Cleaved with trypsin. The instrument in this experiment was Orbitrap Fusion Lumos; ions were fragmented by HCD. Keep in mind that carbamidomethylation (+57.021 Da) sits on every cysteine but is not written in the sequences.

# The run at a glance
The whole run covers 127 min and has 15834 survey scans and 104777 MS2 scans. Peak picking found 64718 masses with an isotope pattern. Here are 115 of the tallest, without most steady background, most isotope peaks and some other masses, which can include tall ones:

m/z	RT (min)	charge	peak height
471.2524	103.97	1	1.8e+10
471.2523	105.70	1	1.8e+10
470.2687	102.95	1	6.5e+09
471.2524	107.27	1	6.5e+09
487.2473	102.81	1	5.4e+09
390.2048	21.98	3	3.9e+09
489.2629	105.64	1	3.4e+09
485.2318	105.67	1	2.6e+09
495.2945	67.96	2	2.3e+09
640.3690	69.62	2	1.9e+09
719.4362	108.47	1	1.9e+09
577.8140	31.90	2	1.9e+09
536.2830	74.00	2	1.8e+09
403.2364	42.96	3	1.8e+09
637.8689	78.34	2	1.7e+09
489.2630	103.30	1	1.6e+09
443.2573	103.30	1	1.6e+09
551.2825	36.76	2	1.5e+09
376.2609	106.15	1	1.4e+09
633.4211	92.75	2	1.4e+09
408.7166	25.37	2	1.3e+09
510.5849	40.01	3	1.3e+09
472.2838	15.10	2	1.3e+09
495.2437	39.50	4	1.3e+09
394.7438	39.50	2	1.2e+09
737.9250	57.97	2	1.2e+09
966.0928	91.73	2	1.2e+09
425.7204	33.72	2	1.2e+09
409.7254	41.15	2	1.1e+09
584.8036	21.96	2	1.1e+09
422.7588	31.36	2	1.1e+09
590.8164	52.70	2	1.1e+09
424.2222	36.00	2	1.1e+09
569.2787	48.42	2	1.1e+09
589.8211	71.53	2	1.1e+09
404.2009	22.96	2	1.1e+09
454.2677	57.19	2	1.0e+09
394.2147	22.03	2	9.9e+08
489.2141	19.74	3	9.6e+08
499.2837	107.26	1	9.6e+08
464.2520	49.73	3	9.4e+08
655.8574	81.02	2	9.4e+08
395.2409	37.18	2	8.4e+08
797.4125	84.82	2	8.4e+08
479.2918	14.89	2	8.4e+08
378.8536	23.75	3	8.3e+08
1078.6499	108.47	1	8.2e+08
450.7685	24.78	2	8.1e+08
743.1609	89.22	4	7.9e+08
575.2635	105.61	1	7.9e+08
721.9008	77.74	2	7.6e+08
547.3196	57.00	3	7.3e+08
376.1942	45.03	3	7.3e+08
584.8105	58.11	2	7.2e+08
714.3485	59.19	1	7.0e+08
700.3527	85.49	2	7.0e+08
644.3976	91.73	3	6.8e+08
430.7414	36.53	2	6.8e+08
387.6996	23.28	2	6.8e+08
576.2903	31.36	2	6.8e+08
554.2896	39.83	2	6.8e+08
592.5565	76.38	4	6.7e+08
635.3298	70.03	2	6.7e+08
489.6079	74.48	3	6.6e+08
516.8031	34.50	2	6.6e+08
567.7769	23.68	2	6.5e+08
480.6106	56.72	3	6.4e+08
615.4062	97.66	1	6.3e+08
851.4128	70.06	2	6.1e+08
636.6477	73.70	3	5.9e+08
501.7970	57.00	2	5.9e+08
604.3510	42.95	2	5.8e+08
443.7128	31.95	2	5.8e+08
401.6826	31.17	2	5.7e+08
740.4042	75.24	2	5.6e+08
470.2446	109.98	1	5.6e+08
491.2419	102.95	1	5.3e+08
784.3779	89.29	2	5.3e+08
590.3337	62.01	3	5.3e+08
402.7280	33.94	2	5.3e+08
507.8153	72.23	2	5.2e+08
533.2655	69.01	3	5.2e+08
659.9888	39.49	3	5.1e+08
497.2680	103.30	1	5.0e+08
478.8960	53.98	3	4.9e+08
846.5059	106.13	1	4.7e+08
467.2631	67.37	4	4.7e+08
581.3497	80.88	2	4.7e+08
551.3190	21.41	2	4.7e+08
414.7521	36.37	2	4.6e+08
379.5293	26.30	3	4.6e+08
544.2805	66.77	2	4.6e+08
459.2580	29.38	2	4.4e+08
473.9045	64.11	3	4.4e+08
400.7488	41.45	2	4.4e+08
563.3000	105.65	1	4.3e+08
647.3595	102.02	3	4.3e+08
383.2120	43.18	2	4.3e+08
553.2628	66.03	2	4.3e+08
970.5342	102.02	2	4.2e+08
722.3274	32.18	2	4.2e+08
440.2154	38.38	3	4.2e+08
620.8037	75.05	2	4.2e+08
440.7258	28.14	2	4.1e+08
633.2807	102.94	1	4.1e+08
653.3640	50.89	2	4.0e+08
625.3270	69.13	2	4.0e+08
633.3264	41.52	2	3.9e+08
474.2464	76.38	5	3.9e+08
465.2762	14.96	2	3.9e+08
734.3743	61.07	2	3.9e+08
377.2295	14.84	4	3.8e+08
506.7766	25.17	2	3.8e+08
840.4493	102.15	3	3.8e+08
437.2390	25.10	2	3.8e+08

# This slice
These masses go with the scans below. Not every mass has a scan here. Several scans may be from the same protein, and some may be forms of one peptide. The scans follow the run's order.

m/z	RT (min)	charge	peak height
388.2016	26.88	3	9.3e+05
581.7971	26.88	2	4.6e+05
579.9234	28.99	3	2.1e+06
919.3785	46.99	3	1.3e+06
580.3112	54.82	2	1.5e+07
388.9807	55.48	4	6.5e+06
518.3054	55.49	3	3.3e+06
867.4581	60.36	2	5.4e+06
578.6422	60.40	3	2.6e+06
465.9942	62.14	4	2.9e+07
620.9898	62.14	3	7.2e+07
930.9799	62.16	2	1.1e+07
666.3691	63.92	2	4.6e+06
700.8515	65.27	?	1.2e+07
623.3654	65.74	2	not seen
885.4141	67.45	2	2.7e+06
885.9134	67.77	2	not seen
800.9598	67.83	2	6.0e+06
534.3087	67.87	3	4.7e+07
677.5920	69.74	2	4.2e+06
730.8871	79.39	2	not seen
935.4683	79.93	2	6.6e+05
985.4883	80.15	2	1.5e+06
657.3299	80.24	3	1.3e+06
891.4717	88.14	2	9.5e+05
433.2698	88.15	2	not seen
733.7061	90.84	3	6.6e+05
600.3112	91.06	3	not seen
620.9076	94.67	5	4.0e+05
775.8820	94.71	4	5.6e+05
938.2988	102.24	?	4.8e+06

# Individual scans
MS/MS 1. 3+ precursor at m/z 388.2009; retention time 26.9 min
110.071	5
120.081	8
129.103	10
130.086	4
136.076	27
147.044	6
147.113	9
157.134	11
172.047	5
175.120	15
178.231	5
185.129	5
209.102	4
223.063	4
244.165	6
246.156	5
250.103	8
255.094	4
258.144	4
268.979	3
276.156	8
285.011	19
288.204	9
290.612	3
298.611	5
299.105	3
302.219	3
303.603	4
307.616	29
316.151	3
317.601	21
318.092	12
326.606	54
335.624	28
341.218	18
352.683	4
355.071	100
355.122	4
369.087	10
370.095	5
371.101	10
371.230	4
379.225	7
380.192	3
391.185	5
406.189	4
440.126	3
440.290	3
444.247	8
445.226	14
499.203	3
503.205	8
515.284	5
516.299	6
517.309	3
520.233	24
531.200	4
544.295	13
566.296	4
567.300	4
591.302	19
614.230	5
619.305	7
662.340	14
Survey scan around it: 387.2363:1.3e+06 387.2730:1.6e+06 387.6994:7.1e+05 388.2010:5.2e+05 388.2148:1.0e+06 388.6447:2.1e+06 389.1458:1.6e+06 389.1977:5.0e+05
Fragment assignments: 175.12 (y1), 246.16 (y2), 406.19 (y3), 520.23 (y4), 619.31 (y5), 445.23 (b4), 544.30 (b5), 503.21 (y4-NH3), 516.30 (a5)
First choice: KGVCVVNCAR
Posterior probability: 0.90

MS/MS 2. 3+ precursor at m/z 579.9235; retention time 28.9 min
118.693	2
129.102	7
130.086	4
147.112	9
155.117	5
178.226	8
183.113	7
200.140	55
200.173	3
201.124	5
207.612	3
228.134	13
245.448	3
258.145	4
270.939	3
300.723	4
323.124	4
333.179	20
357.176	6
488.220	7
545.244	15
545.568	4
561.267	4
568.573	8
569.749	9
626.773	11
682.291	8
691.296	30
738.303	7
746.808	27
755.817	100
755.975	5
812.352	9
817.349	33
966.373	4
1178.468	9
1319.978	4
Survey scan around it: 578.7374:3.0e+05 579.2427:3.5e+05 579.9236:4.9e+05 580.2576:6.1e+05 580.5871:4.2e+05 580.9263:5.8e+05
Fragment assignments: 147.11 (y1), 333.18 (y3), 488.22 (y8++), 569.75 (y9++), 626.77 (y10++), 691.30 (y11++), 755.82 (y12++), 812.35 (y13++), 228.13 (b2), 357.18 (b3), 129.10 (y1-H2O), 130.09 (y1-NH3), 258.15 (y2-H2O), 682.29 (y11-H2O++), 746.81 (y12-H2O++), 200.14 (a2)
First choice: NLEENYCRNPN(+0.98)GEK
Posterior probability: 0.95
Lower-ranked matches: NLEENYCRN(+0.98)PNGEK, 0.05

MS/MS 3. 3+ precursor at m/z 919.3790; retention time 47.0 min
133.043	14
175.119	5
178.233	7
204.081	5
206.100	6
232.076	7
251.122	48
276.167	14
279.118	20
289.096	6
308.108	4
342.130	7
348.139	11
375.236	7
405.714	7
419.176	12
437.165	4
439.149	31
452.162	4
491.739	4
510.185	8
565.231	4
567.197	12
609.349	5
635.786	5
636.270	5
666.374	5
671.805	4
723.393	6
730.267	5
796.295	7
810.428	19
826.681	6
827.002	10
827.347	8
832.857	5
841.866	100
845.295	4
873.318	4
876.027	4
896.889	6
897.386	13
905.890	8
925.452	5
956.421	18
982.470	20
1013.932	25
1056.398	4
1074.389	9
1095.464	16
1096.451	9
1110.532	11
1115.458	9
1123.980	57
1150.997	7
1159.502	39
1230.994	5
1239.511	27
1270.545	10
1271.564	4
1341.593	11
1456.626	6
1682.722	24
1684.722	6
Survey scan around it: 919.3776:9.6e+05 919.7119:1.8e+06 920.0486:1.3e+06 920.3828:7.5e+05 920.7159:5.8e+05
Fragment assignments: 175.12 (y1), 276.17 (y2), 375.24 (y3), 609.35 (y5), 666.37 (y6), 723.39 (y7), 810.43 (y8), 405.71 (y8++), 925.45 (y9), 982.47 (y10), 491.74 (y10++), 1110.53 (y11), 635.79 (y12++), 1341.59 (y13), 1456.63 (y14), 1682.72 (y16), 841.87 (y16++), 905.89 (y17++), 956.42 (y18++), 1013.93 (y19++), 1095.46 (y20++), 1123.98 (y21++), 1159.50 (y22++), 1239.51 (y23++), 279.12 (b2), 439.15 (b3), 510.19 (b4), 730.27 (b6), 845.30 (b7), 832.86 (y16-H2O++), 896.89 (y17-H2O++), 897.39 (y17-NH3++), 1115.46 (y21-NH3++), 1230.99 (y23-NH3++), 1056.40 (b9-H2O), 251.12 (a2), 204.08 (int(CA-CO)), 232.08 (int(CA)), 289.10 (int(CQ)), 308.11 (int(FC)), 342.13 (int(PED)), 437.17 (int(GYDT)), 452.16 (int(CAGY)), 133.04 (immonium C(cam))
First choice: MFCAGYDTQPEDACQGDSGGPHVTR
Posterior probability: 0.99

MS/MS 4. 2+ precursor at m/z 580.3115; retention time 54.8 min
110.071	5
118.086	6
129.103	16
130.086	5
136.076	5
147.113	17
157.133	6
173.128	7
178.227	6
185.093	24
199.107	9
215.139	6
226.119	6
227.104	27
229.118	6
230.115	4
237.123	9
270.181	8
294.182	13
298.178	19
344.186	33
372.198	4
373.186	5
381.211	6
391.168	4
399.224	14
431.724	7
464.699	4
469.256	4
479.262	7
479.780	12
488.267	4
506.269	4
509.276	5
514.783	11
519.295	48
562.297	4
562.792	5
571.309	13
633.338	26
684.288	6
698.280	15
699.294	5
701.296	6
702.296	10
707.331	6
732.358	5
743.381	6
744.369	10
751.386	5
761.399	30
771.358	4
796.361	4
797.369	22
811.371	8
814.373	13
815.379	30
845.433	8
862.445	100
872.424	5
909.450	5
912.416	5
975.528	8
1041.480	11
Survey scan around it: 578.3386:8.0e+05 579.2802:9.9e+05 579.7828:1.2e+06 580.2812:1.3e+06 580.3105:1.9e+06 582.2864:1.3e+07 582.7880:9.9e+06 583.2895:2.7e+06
Fragment assignments: 147.11 (y1), 294.18 (y2), 519.30 (y4), 633.34 (y5), 761.40 (y6), 862.45 (y7), 431.72 (y7++), 975.53 (y8), 488.27 (y8++), 185.09 (b2), 298.18 (b3), 399.22 (b4), 129.10 (y1-H2O), 130.09 (y1-NH3), 744.37 (y6-NH3), 479.26 (y8-H2O++), 514.78 (y9-H2O++), 381.21 (b4-H2O), 509.28 (b5-H2O), 270.18 (a3), 571.31 (precursor-H2O++), 215.14 (int(LT)), 226.12 (int(PQ)), 230.12 (int(TQ)), 373.19 (int(PQF))
First choice: (+42.01)-AALTQNPQFK
Posterior probability: 0.99

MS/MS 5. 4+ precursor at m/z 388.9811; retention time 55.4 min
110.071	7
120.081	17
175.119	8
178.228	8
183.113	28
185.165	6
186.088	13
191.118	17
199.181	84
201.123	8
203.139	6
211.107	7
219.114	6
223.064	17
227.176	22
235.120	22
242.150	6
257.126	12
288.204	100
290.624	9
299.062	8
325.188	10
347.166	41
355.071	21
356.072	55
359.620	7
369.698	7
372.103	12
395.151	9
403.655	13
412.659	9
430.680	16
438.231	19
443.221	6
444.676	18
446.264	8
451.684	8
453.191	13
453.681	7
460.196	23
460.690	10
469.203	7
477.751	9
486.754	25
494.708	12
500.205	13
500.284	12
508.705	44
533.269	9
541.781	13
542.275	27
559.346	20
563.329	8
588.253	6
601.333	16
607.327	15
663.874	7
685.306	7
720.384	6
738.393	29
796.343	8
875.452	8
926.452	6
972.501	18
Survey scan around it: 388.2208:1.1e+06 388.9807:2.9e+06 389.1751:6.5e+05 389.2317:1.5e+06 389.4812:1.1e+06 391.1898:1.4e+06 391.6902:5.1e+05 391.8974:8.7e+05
Fragment assignments: 175.12 (y1), 288.20 (y2), 500.28 (y4), 601.33 (y5), 738.39 (y6), 369.70 (y6++), 875.45 (y7), 438.23 (y7++), 972.50 (y8), 486.75 (y8++), 607.33 (y10++), 663.87 (y11++), 227.18 (b2), 720.38 (y6-H2O), 477.75 (y8-H2O++), 541.78 (y9-H2O++), 542.28 (y9-NH3++), 199.18 (a2), 235.12 (int(PH)), 242.15 (int(IQ)), 685.31 (int(PHHTPD)), 110.07 (immonium H)
First choice: LLLIQPHHTPDLR
Posterior probability: 0.99

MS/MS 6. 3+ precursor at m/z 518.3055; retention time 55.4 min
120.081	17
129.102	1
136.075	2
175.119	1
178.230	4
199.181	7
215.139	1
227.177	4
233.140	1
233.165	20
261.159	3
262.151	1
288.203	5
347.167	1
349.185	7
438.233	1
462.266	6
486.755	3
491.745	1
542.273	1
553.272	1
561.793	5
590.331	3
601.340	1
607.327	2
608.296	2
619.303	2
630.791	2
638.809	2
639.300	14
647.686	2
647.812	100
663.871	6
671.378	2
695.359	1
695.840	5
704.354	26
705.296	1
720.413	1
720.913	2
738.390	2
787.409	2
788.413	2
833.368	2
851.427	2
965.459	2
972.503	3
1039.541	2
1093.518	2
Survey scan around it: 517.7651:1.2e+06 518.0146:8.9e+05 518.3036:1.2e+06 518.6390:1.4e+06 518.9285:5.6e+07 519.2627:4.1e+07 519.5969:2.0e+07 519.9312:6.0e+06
Same neutral mass as scan 5, in a different charge state and at about the same time. Shared peaks include scan 5's y2, y5, y6, y7++, y8, y8++, y10++ and y11++.
Fragment assignments: 175.12 (y1), 288.20 (y2), 601.34 (y5), 738.39 (y6), 438.23 (y7++), 972.50 (y8), 486.76 (y8++), 607.33 (y10++), 663.87 (y11++), 720.41 (y12++), 227.18 (b2), 542.27 (y9-NH3++), 199.18 (a2)
First choice: LLLIQPHHTPDLR
Posterior probability: 0.90

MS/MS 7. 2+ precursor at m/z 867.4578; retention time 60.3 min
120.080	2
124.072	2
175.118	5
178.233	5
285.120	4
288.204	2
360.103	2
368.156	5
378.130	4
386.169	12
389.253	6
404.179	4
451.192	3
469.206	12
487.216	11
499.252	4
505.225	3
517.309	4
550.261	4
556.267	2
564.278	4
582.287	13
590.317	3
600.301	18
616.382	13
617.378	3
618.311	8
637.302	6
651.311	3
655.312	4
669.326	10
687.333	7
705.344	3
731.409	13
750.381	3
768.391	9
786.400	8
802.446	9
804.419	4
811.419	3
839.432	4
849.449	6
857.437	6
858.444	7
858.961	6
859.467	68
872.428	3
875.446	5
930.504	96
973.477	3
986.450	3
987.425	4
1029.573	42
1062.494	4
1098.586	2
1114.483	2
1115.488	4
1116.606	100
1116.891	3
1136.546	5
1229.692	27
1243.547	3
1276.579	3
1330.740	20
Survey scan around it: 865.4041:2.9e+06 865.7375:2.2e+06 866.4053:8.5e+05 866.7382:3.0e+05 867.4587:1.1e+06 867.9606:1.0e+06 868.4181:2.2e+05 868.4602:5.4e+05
Fragment assignments: 175.12 (y1), 288.20 (y2), 389.25 (y3), 517.31 (y4), 616.38 (y5), 731.41 (y6), 802.45 (y7), 859.47 (y8), 930.50 (y9), 1029.57 (y10), 1116.61 (y11), 1229.69 (y12), 1330.74 (y13), 404.18 (b5), 505.23 (b6), 618.31 (b7), 705.34 (b8), 804.42 (b9), 875.45 (b10), 1098.59 (y11-H2O), 285.12 (b4-H2O), 386.17 (b5-H2O), 487.22 (b6-H2O), 600.30 (b7-H2O), 687.33 (b8-H2O), 786.40 (b9-H2O), 857.44 (b10-H2O), 590.32 (a7), 858.44 (precursor-H2O++)
First choice: TGSGTTLSVAGADVQTLR
Posterior probability: 0.99

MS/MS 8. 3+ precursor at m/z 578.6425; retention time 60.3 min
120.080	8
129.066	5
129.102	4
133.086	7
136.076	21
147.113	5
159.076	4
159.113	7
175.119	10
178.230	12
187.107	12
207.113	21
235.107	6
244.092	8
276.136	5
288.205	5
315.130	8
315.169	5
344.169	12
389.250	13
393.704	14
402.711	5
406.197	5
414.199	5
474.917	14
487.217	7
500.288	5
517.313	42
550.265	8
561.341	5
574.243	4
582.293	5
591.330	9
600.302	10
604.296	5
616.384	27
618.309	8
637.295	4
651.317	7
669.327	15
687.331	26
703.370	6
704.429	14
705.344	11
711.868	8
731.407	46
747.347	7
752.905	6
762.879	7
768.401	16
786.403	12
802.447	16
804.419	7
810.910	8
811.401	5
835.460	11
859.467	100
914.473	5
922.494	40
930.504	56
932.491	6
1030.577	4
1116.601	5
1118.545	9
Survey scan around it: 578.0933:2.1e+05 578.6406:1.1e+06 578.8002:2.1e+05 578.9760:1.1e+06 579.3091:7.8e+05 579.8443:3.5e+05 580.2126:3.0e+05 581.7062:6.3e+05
The same neutral mass as scan 7, in a different charge state and at about the same time. The peaks in common include that scan's y3, y4, y5, y6, y7, y8, y9 and y11.
Fragment assignments: 175.12 (y1), 288.21 (y2), 389.25 (y3), 517.31 (y4), 616.38 (y5), 731.41 (y6), 802.45 (y7), 859.47 (y8), 930.50 (y9), 1116.60 (y11), 159.08 (b2), 618.31 (b7), 705.34 (b8), 804.42 (b9), 1118.55 (b13), 500.29 (y4-NH3), 487.22 (b6-H2O), 600.30 (b7-H2O), 687.33 (b8-H2O), 786.40 (b9-H2O), 914.47 (b11-H2O), 129.07 (int(AG)), 159.11 (int(SV-CO)), 187.11 (int(SV)), 244.09 (int(GAD)), 315.13 (int(AGAD)), 315.17 (int(SVAG)), 414.20 (int(ADVQ))
First choice: TGSGTTLSVAGADVQTLR
Posterior probability: 0.99

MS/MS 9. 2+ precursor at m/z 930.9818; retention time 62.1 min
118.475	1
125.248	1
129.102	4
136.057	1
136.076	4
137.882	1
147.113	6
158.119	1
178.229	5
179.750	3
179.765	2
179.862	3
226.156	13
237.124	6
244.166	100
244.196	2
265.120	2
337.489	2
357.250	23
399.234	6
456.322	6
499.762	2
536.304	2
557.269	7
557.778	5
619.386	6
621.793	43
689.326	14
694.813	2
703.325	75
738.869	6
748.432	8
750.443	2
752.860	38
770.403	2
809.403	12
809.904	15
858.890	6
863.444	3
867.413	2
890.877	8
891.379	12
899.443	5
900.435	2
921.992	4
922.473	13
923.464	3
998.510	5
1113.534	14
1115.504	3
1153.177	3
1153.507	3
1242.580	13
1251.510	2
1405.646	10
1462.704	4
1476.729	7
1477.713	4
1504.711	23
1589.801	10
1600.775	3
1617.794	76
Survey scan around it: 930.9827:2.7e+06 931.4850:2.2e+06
Fragment assignments: 147.11 (y1), 244.17 (y2), 357.25 (y3), 456.32 (y4), 619.39 (y5), 748.43 (y6), 863.44 (y7), 1462.70 (y12), 399.23 (b3), 536.30 (b4), 770.40 (b6), 899.44 (b7), 998.51 (b8), 499.76 (b8++), 1113.53 (b9), 557.27 (b9++), 1242.58 (b10), 621.79 (b10++), 1405.65 (b11), 703.33 (b11++), 1504.71 (b12), 752.86 (b12++), 1617.79 (b13), 809.40 (b13++), 129.10 (y1-H2O), 226.16 (y2-H2O), 694.81 (b11-NH3++), 1600.78 (b13-NH3), 1589.80 (a13), 922.47 (precursor-NH3++), 136.08 (immonium Y), 809.90 (b13++ isotope)
First choice: RIEHSFEVDEYVLPK
Posterior probability: 0.99

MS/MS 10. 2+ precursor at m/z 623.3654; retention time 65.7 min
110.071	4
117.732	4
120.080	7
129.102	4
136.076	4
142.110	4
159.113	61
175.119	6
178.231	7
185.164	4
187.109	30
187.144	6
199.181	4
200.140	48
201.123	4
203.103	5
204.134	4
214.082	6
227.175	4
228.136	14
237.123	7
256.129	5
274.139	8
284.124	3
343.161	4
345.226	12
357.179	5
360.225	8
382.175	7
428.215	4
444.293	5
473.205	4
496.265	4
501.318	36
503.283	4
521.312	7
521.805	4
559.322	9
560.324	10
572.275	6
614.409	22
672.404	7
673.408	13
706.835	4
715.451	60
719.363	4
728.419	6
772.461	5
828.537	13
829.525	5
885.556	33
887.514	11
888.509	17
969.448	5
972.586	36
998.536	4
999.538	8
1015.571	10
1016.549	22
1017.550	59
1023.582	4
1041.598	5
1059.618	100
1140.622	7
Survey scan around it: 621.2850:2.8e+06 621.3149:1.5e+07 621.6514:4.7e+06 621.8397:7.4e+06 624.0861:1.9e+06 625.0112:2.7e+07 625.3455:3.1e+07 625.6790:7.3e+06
Fragment assignments: 175.12 (y1), 345.23 (y3), 444.29 (y4), 501.32 (y5), 614.41 (y6), 715.45 (y7), 828.54 (y8), 885.56 (y9), 972.59 (y10), 1059.62 (y11), 187.11 (b2), 274.14 (b3), 1041.60 (y11-H2O), 521.31 (y11-H2O++), 521.81 (y11-NH3++), 256.13 (b3-H2O), 343.16 (b4-H2O), 159.11 (a2)
First choice: SVSSGLTIGVGIR
Posterior probability: 0.99
Apparently also in the isolation window: NIEDVIAQGVGK/2 at m/z 621.84, with 204.13 (y2), 228.14 (b2), 357.18 (b3), 360.23 (y4), 559.32 (y6), 672.40 (y7)

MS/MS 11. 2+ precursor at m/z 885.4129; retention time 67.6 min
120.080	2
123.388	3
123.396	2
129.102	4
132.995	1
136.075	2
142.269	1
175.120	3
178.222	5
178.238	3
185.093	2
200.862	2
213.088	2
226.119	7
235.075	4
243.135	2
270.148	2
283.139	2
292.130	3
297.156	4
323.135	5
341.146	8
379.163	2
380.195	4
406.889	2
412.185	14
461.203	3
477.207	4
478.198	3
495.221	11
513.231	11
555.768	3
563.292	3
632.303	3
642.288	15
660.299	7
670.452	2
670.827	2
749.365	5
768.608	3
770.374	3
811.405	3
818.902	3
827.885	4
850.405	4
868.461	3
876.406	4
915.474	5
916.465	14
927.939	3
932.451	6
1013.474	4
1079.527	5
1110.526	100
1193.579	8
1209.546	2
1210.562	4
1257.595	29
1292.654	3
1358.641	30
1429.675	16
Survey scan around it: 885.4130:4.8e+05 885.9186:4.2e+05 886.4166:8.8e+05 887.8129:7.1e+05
Fragment assignments: 175.12 (y1), 563.29 (y4), 749.37 (y6), 850.41 (y7), 1013.47 (y8), 1110.53 (y9), 555.77 (y9++), 1257.60 (y10), 1358.64 (y11), 1429.68 (y12), 827.89 (y14++), 213.09 (b2), 341.15 (b3), 412.19 (b4), 513.23 (b5), 660.30 (b6), 670.83 (y11-H2O++), 770.37 (y13-H2O++), 818.90 (y14-H2O++), 323.14 (b3-H2O), 495.22 (b5-H2O), 642.29 (b6-H2O), 185.09 (a2), 632.30 (a6), 876.41 (precursor-H2O++), 226.12 (int(PQ)), 297.16 (int(PQA)), 120.08 (immonium F), 136.08 (immonium Y)
First choice: DPQATFPYTGETTWR
Posterior probability: 0.99

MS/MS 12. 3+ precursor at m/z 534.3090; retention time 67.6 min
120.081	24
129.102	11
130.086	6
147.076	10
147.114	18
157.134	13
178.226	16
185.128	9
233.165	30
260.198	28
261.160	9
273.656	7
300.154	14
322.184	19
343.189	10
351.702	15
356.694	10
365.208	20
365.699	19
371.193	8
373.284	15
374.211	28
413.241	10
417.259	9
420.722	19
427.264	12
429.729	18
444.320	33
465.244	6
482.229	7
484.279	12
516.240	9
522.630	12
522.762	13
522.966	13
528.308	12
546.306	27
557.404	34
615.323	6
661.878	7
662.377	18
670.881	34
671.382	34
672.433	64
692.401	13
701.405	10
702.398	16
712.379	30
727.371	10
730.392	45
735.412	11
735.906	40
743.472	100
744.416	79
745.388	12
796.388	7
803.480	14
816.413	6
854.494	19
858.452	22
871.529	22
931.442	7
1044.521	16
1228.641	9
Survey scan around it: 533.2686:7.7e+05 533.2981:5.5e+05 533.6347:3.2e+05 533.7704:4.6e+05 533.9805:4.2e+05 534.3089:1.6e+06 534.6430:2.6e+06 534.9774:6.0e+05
Fragment assignments: 147.11 (y1), 260.20 (y2), 373.28 (y3), 444.32 (y4), 557.40 (y5), 672.43 (y6), 743.47 (y7), 871.53 (y8), 528.31 (y10++), 670.88 (y12++), 744.42 (y13++), 261.16 (b2), 417.26 (b3), 546.31 (b4), 273.66 (b4++), 322.18 (b5++), 730.39 (b6), 365.70 (b6++), 858.45 (b7), 429.73 (b7++), 465.24 (b8++), 1044.52 (b9), 522.76 (b9++), 1228.64 (b11), 129.10 (y1-H2O), 130.09 (y1-NH3), 854.49 (y8-NH3), 427.26 (y8-H2O++), 661.88 (y12-H2O++), 662.38 (y12-NH3++), 735.41 (y13-H2O++), 735.91 (y13-NH3++), 712.38 (b6-H2O), 356.69 (b6-H2O++), 420.72 (b7-H2O++), 233.17 (a2), 702.40 (a6), 157.13 (int(IA-CO)), 185.13 (int(IA)), 300.15 (int(ADI)), 371.19 (int(ADIA)), 413.24 (int(DIAL)), 120.08 (immonium F), 671.38 (y12++ isotope)
First choice: LFREPSQADIALLK
Posterior probability: 0.99

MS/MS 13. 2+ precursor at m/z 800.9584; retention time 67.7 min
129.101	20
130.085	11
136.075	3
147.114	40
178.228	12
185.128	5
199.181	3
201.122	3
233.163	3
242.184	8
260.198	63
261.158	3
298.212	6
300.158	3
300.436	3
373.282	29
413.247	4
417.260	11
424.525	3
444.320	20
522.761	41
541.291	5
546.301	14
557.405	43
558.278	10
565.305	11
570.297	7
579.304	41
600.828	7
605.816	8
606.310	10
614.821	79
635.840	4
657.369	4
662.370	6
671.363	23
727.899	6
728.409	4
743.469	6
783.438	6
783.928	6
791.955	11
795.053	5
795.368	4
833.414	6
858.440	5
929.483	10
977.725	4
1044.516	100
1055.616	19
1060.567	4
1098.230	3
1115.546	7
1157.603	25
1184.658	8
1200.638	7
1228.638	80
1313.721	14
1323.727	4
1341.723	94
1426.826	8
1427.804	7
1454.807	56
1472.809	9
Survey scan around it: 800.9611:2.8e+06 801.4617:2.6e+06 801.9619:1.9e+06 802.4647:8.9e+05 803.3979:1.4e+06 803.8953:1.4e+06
Same neutral mass as scan 12, in a different charge state and at about the same time. The peaks in common include that scan's b9++, b11, y1, y2, y3, y4, y5 and y7.
Fragment assignments: 147.11 (y1), 260.20 (y2), 373.28 (y3), 444.32 (y4), 557.41 (y5), 743.47 (y7), 1055.62 (y10), 1184.66 (y11), 261.16 (b2), 417.26 (b3), 546.30 (b4), 929.48 (b8), 1044.52 (b9), 522.76 (b9++), 1157.60 (b10), 579.30 (b10++), 1228.64 (b11), 614.82 (b11++), 1341.72 (b12), 671.36 (b12++), 1454.81 (b13), 727.90 (b13++), 129.10 (y1-H2O), 130.09 (y1-NH3), 662.37 (y12-NH3++), 570.30 (b10-H2O++), 605.82 (b11-H2O++), 606.31 (b11-NH3++), 233.16 (a2), 1200.64 (a11), 1313.72 (a12), 791.96 (precursor-H2O++), 185.13 (int(IA)), 298.21 (int(IAL)), 300.16 (int(ADI))
First choice: LFREPSQADIALLK
Posterior probability: 0.99

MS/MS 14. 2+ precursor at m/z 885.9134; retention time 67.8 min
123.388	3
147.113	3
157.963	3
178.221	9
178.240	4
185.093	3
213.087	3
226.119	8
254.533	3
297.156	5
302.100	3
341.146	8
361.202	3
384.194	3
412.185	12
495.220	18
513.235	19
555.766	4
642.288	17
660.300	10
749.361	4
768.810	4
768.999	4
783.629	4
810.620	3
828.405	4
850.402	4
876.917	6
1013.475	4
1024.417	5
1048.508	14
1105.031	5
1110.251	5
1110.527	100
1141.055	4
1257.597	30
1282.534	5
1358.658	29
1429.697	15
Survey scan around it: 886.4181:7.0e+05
Fragment assignments: 361.20 (y2), 749.36 (y6), 850.40 (y7), 1013.48 (y8), 1110.53 (y9), 555.77 (y9++), 1257.60 (y10), 1358.66 (y11), 1429.70 (y12), 213.09 (b2), 341.15 (b3), 412.19 (b4), 513.24 (b5), 660.30 (b6), 495.22 (b5-H2O), 642.29 (b6-H2O), 185.09 (a2), 876.92 (precursor-NH3++), 226.12 (int(PQ)), 297.16 (int(PQA))
First choice: DPQATFPYTGETTWR with an M+1 precursor
Posterior probability: 0.99

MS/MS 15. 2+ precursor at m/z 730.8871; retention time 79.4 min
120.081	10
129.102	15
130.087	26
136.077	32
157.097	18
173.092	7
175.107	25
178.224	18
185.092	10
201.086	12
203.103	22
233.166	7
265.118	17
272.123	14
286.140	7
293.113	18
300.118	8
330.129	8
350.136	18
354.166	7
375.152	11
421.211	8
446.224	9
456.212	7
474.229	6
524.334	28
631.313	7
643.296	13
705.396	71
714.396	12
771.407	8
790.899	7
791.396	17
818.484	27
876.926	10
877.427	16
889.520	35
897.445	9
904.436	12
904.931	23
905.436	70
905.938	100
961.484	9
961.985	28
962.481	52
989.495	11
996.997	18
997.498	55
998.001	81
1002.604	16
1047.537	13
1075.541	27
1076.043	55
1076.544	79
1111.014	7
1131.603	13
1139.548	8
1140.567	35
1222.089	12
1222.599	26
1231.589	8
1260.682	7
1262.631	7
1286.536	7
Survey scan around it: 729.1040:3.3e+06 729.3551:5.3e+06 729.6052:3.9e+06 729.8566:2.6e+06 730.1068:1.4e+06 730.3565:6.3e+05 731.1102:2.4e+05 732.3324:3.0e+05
Fragment assignments: 705.40 (y7), 818.48 (y8), 889.52 (y9), 1002.60 (y10), 1260.68 (y12), 201.09 (b2), 330.13 (b3), 643.30 (b6), 129.10 (y1-H2O), 130.09 (y1-NH3), 173.09 (a2), 120.08 (immonium F)
First choice: AEEELALPGGFLSK
Posterior probability: 0.90

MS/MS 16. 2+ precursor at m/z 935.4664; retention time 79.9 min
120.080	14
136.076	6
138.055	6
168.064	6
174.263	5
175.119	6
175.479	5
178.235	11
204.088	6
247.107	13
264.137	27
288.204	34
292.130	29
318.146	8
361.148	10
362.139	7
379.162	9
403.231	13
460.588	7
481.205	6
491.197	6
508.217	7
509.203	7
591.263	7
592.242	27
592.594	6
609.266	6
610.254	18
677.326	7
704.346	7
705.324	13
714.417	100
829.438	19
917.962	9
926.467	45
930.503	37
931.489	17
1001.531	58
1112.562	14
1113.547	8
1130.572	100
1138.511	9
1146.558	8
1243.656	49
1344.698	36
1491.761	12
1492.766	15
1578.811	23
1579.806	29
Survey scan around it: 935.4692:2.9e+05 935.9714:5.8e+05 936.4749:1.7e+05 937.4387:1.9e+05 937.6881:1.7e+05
Fragment assignments: 175.12 (y1), 288.20 (y2), 403.23 (y3), 714.42 (y6), 829.44 (y7), 1001.53 (y9), 1130.57 (y10), 1243.66 (y11), 1344.70 (y12), 1491.76 (y13), 1578.81 (y14), 292.13 (b2), 379.16 (b3), 1112.56 (y10-H2O), 1113.55 (y10-NH3), 361.15 (b3-H2O), 362.14 (b3-NH3), 508.22 (b4-H2O), 509.20 (b4-NH3), 609.27 (b5-H2O), 610.25 (b5-NH3), 1138.51 (b10-H2O), 264.14 (a2), 926.47 (precursor-H2O++), 120.08 (immonium F), 136.08 (immonium Y), 1492.77 (y13 isotope), 1579.81 (y14 isotope)
First choice: QYSFTIEATDPTIDLR
Posterior probability: 0.99

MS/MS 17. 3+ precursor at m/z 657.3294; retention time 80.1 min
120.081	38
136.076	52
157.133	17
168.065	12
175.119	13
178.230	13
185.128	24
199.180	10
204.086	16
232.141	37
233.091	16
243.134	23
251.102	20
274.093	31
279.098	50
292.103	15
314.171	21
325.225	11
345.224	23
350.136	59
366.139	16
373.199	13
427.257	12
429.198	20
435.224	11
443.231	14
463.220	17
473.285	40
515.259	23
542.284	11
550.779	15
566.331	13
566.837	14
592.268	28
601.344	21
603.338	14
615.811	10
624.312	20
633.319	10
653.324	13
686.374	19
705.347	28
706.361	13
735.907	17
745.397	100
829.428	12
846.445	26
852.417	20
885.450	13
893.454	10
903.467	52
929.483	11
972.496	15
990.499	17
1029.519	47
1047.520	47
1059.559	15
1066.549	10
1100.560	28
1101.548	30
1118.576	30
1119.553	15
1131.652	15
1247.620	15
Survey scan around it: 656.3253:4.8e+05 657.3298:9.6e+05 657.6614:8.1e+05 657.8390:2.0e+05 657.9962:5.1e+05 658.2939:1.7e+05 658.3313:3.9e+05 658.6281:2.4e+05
Fragment assignments: 175.12 (y1), 232.14 (y2), 345.22 (y3), 473.29 (y4), 601.34 (y5), 745.40 (y7), 373.20 (y7++), 846.45 (y8), 903.47 (y9), 990.50 (y10), 1047.52 (y11), 633.32 (y13++), 279.10 (b2), 350.14 (b3), 463.22 (b4), 592.27 (b5), 705.35 (b6), 852.42 (b7), 885.45 (y9-H2O), 443.23 (y9-H2O++), 972.50 (y10-H2O), 1029.52 (y11-H2O), 515.26 (y11-H2O++), 550.78 (y12-H2O++), 1247.62 (y13-H2O), 624.31 (y13-H2O++), 251.10 (a2), 435.22 (a4), 157.13 (int(AL-CO)), 185.13 (int(AL)), 243.13 (int(LE)), 314.17 (int(ALE)), 427.26 (int(ALEI)), 429.20 (int(DALE)), 120.08 (immonium F), 136.08 (immonium Y)
First choice: YDALEIFAGSGTSGQQLGR
Posterior probability: 0.99

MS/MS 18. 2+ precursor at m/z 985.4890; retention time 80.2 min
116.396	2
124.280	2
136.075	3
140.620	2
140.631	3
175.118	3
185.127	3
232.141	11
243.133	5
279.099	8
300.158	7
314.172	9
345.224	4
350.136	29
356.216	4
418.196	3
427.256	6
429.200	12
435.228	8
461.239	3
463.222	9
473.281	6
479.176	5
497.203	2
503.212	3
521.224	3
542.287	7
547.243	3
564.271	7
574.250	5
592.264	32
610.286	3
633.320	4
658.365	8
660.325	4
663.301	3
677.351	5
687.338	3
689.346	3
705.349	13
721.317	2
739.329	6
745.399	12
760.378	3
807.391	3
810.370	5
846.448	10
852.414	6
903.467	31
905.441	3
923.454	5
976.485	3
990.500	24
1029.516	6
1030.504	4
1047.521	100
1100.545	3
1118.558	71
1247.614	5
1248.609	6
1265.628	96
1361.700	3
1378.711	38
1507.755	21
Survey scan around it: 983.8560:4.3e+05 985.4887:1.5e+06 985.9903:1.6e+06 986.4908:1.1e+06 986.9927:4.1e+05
The same neutral mass as scan 17, in a different charge state and at about the same time. Recurring here: that scan's y3, y4, y7, y8, y9, y10, y11 and y13++.
Fragment assignments: 175.12 (y1), 232.14 (y2), 345.22 (y3), 473.28 (y4), 658.37 (y6), 745.40 (y7), 846.45 (y8), 903.47 (y9), 990.50 (y10), 1047.52 (y11), 1118.56 (y12), 1265.63 (y13), 633.32 (y13++), 1378.71 (y14), 1507.76 (y15), 279.10 (b2), 350.14 (b3), 463.22 (b4), 592.26 (b5), 705.35 (b6), 852.41 (b7), 923.45 (b8), 1029.52 (y11-H2O), 1030.50 (y11-NH3), 1100.55 (y12-H2O), 1247.61 (y13-H2O), 1248.61 (y13-NH3), 574.25 (b5-H2O), 687.34 (b6-H2O), 905.44 (b8-H2O), 435.23 (a4), 564.27 (a5), 677.35 (a6), 976.49 (precursor-H2O++), 185.13 (int(AL)), 243.13 (int(LE)), 300.16 (int(DAL)), 314.17 (int(ALE)), 427.26 (int(ALEI)), 429.20 (int(DALE)), 461.24 (int(EIFA)), 136.08 (immonium Y)
First choice: YDALEIFAGSGTSGQQLGR
Posterior probability: 0.99

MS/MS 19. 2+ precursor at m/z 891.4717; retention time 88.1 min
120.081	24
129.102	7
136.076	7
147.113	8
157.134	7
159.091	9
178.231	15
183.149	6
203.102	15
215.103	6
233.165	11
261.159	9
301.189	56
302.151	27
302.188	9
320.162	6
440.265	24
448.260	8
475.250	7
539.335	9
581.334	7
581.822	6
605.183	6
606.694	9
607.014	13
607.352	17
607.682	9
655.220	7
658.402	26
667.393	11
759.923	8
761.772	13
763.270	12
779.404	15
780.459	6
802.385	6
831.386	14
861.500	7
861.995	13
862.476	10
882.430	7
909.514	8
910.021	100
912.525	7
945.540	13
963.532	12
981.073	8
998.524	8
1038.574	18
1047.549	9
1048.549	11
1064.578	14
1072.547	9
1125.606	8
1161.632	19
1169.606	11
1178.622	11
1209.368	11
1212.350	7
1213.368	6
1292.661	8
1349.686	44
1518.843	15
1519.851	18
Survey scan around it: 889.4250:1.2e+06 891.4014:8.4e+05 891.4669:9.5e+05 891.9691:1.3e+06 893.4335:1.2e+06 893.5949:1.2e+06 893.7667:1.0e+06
Fragment assignments: 779.40 (y6), 963.53 (y8), 1064.58 (y9), 1178.62 (y10), 1292.66 (y11), 1349.69 (y12), 320.16 (b3), 1047.55 (y9-NH3), 302.15 (b3-H2O), 802.39 (b8-NH3), 120.08 (immonium F), 1048.55 (y9-NH3 isotope)
First choice: ATFIGNNTAIQELFSR
Posterior probability: 0.90

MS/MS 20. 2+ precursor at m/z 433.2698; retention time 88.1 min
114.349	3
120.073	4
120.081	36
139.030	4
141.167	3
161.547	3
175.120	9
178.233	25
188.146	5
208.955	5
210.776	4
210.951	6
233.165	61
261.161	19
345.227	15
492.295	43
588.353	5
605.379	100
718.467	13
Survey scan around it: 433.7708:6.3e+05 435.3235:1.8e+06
Fragment assignments: 175.12 (y1), 345.23 (y3), 492.30 (y4), 605.38 (y5), 718.47 (y6), 261.16 (b2), 588.35 (y5-NH3), 233.17 (a2), 120.08 (immonium F)
First choice: FLLFGLR
Posterior probability: 0.99

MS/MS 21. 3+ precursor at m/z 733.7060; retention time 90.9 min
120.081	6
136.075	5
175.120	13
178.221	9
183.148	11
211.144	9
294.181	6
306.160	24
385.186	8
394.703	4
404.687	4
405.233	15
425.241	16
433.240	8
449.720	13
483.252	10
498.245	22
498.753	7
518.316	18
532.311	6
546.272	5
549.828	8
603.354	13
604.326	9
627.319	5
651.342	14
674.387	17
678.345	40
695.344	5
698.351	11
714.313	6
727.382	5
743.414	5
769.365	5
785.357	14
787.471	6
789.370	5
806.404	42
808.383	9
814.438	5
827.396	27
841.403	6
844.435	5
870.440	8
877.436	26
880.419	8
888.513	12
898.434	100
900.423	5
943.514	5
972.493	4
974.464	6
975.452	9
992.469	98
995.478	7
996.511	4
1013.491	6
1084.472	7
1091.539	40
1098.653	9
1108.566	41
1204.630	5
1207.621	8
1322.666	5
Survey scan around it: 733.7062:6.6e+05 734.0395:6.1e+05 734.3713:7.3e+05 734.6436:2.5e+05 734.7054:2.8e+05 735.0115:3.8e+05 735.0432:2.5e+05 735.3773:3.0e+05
Fragment assignments: 175.12 (y1), 306.16 (y2), 405.23 (y3), 518.32 (y4), 678.35 (y5), 806.40 (y6), 877.44 (y7), 992.47 (y8), 1091.54 (y9), 546.27 (y9++), 1204.63 (y10), 651.34 (y11++), 211.14 (b2), 627.32 (b5), 698.35 (b6), 827.40 (b7), 898.43 (b8), 995.48 (b9), 1108.57 (b10), 1322.67 (b12), 789.37 (y6-NH3), 974.46 (y8-H2O), 975.45 (y8-NH3), 880.42 (b8-H2O), 183.15 (a2), 870.44 (a8), 385.19 (int(PWT)), 425.24 (int(PLVD)), 714.31 (int(PWTEAE))
First choice: LPWTEAEAPLVDAQCLVMR
Posterior probability: 0.99

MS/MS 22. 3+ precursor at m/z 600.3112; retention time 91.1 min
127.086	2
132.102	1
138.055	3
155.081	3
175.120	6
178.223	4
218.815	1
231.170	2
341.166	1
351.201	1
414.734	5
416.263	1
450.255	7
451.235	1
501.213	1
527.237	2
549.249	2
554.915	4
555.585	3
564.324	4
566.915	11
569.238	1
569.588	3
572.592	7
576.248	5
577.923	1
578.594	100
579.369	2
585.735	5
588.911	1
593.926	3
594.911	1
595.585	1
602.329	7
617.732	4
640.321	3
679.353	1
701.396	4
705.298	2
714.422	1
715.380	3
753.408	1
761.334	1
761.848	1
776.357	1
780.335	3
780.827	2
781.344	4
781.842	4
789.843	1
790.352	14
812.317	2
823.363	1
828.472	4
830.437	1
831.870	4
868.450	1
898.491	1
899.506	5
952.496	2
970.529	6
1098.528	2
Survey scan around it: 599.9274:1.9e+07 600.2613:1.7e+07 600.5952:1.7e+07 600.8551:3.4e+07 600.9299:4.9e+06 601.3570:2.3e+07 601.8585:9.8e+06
Fragment assignments: 175.12 (y1), 416.26 (y3), 602.33 (y5), 701.40 (y6), 351.20 (y6++), 830.44 (y7), 155.08 (b2), 341.17 (b3), 527.24 (b4), 640.32 (b5), 753.41 (b6), 868.45 (b7), 1098.53 (b9), 127.09 (a2)
First choice: PGWWLLDTEVGEIQR
Posterior probability: 0.90

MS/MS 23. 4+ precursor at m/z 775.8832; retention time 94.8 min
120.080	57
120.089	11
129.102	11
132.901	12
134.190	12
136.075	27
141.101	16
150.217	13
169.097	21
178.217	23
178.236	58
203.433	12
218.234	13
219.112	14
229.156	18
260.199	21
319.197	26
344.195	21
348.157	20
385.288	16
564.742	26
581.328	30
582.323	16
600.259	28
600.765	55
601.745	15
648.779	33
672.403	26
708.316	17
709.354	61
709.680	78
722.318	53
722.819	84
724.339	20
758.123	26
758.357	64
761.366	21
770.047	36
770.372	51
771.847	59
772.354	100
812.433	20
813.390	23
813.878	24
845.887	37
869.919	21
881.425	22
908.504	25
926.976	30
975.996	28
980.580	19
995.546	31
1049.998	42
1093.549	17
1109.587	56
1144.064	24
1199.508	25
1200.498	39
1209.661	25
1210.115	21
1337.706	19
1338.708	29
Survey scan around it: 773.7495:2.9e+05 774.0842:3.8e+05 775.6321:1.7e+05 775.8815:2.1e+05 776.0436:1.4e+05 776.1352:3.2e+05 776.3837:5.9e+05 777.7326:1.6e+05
Fragment assignments: 319.20 (y3), 581.33 (y5), 908.50 (y8), 995.55 (y9), 1109.59 (y10), 1337.71 (y12), 564.74 (b9++), 1199.51 (b10), 600.26 (b10++), 648.78 (b11++), 722.32 (b12++), 771.85 (b13++), 129.10 (y1-H2O), 344.20 (int(PFV)), 348.16 (int(FAE)), 120.08 (immonium F), 136.08 (immonium Y), 600.77 (b10++ isotope), 722.82 (b12++ isotope), 772.35 (b13++ isotope), 1338.71 (y12 isotope)
First choice: HGHVCFQFDAPFVFAEVNSDLVYVTAK with an M+3 precursor
Posterior probability: 0.90

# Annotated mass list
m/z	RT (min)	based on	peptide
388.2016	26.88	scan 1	KGVCVVNCAR
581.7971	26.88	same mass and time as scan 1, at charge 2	KGVCVVNCAR
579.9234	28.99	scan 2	NLEENYCRNPN(+0.98)GEK (site uncertain)
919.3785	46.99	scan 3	MFCAGYDTQPEDACQGDSGGPHVTR
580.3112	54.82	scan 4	(+42.01)-AALTQNPQFK
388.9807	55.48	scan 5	LLLIQPHHTPDLR
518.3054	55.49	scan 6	LLLIQPHHTPDLR
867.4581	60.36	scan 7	TGSGTTLSVAGADVQTLR
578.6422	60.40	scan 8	TGSGTTLSVAGADVQTLR
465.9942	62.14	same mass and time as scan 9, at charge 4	RIEHSFEVDEYVLPK
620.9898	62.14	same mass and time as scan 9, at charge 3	RIEHSFEVDEYVLPK
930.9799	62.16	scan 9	RIEHSFEVDEYVLPK
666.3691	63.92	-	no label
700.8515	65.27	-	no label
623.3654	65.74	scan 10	SVSSGLTIGVGIR
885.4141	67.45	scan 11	DPQATFPYTGETTWR
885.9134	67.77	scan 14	DPQATFPYTGETTWR with an M+1 precursor
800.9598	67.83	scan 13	LFREPSQADIALLK
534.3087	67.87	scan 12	LFREPSQADIALLK
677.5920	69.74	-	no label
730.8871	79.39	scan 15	AEEELALPGGFLSK
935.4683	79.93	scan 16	QYSFTIEATDPTIDLR
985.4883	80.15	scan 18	YDALEIFAGSGTSGQQLGR
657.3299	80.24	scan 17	YDALEIFAGSGTSGQQLGR
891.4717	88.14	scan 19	ATFIGNNTAIQELFSR
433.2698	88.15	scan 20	FLLFGLR
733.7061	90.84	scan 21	LPWTEAEAPLVDAQCLVMR
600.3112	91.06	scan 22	PGWWLLDTEVGEIQR
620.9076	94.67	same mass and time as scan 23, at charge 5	HGHVCFQFDAPFVFAEVNSDLVYVTAK with an M+3 precursor
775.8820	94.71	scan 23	HGHVCFQFDAPFVFAEVNSDLVYVTAK with an M+3 precursor
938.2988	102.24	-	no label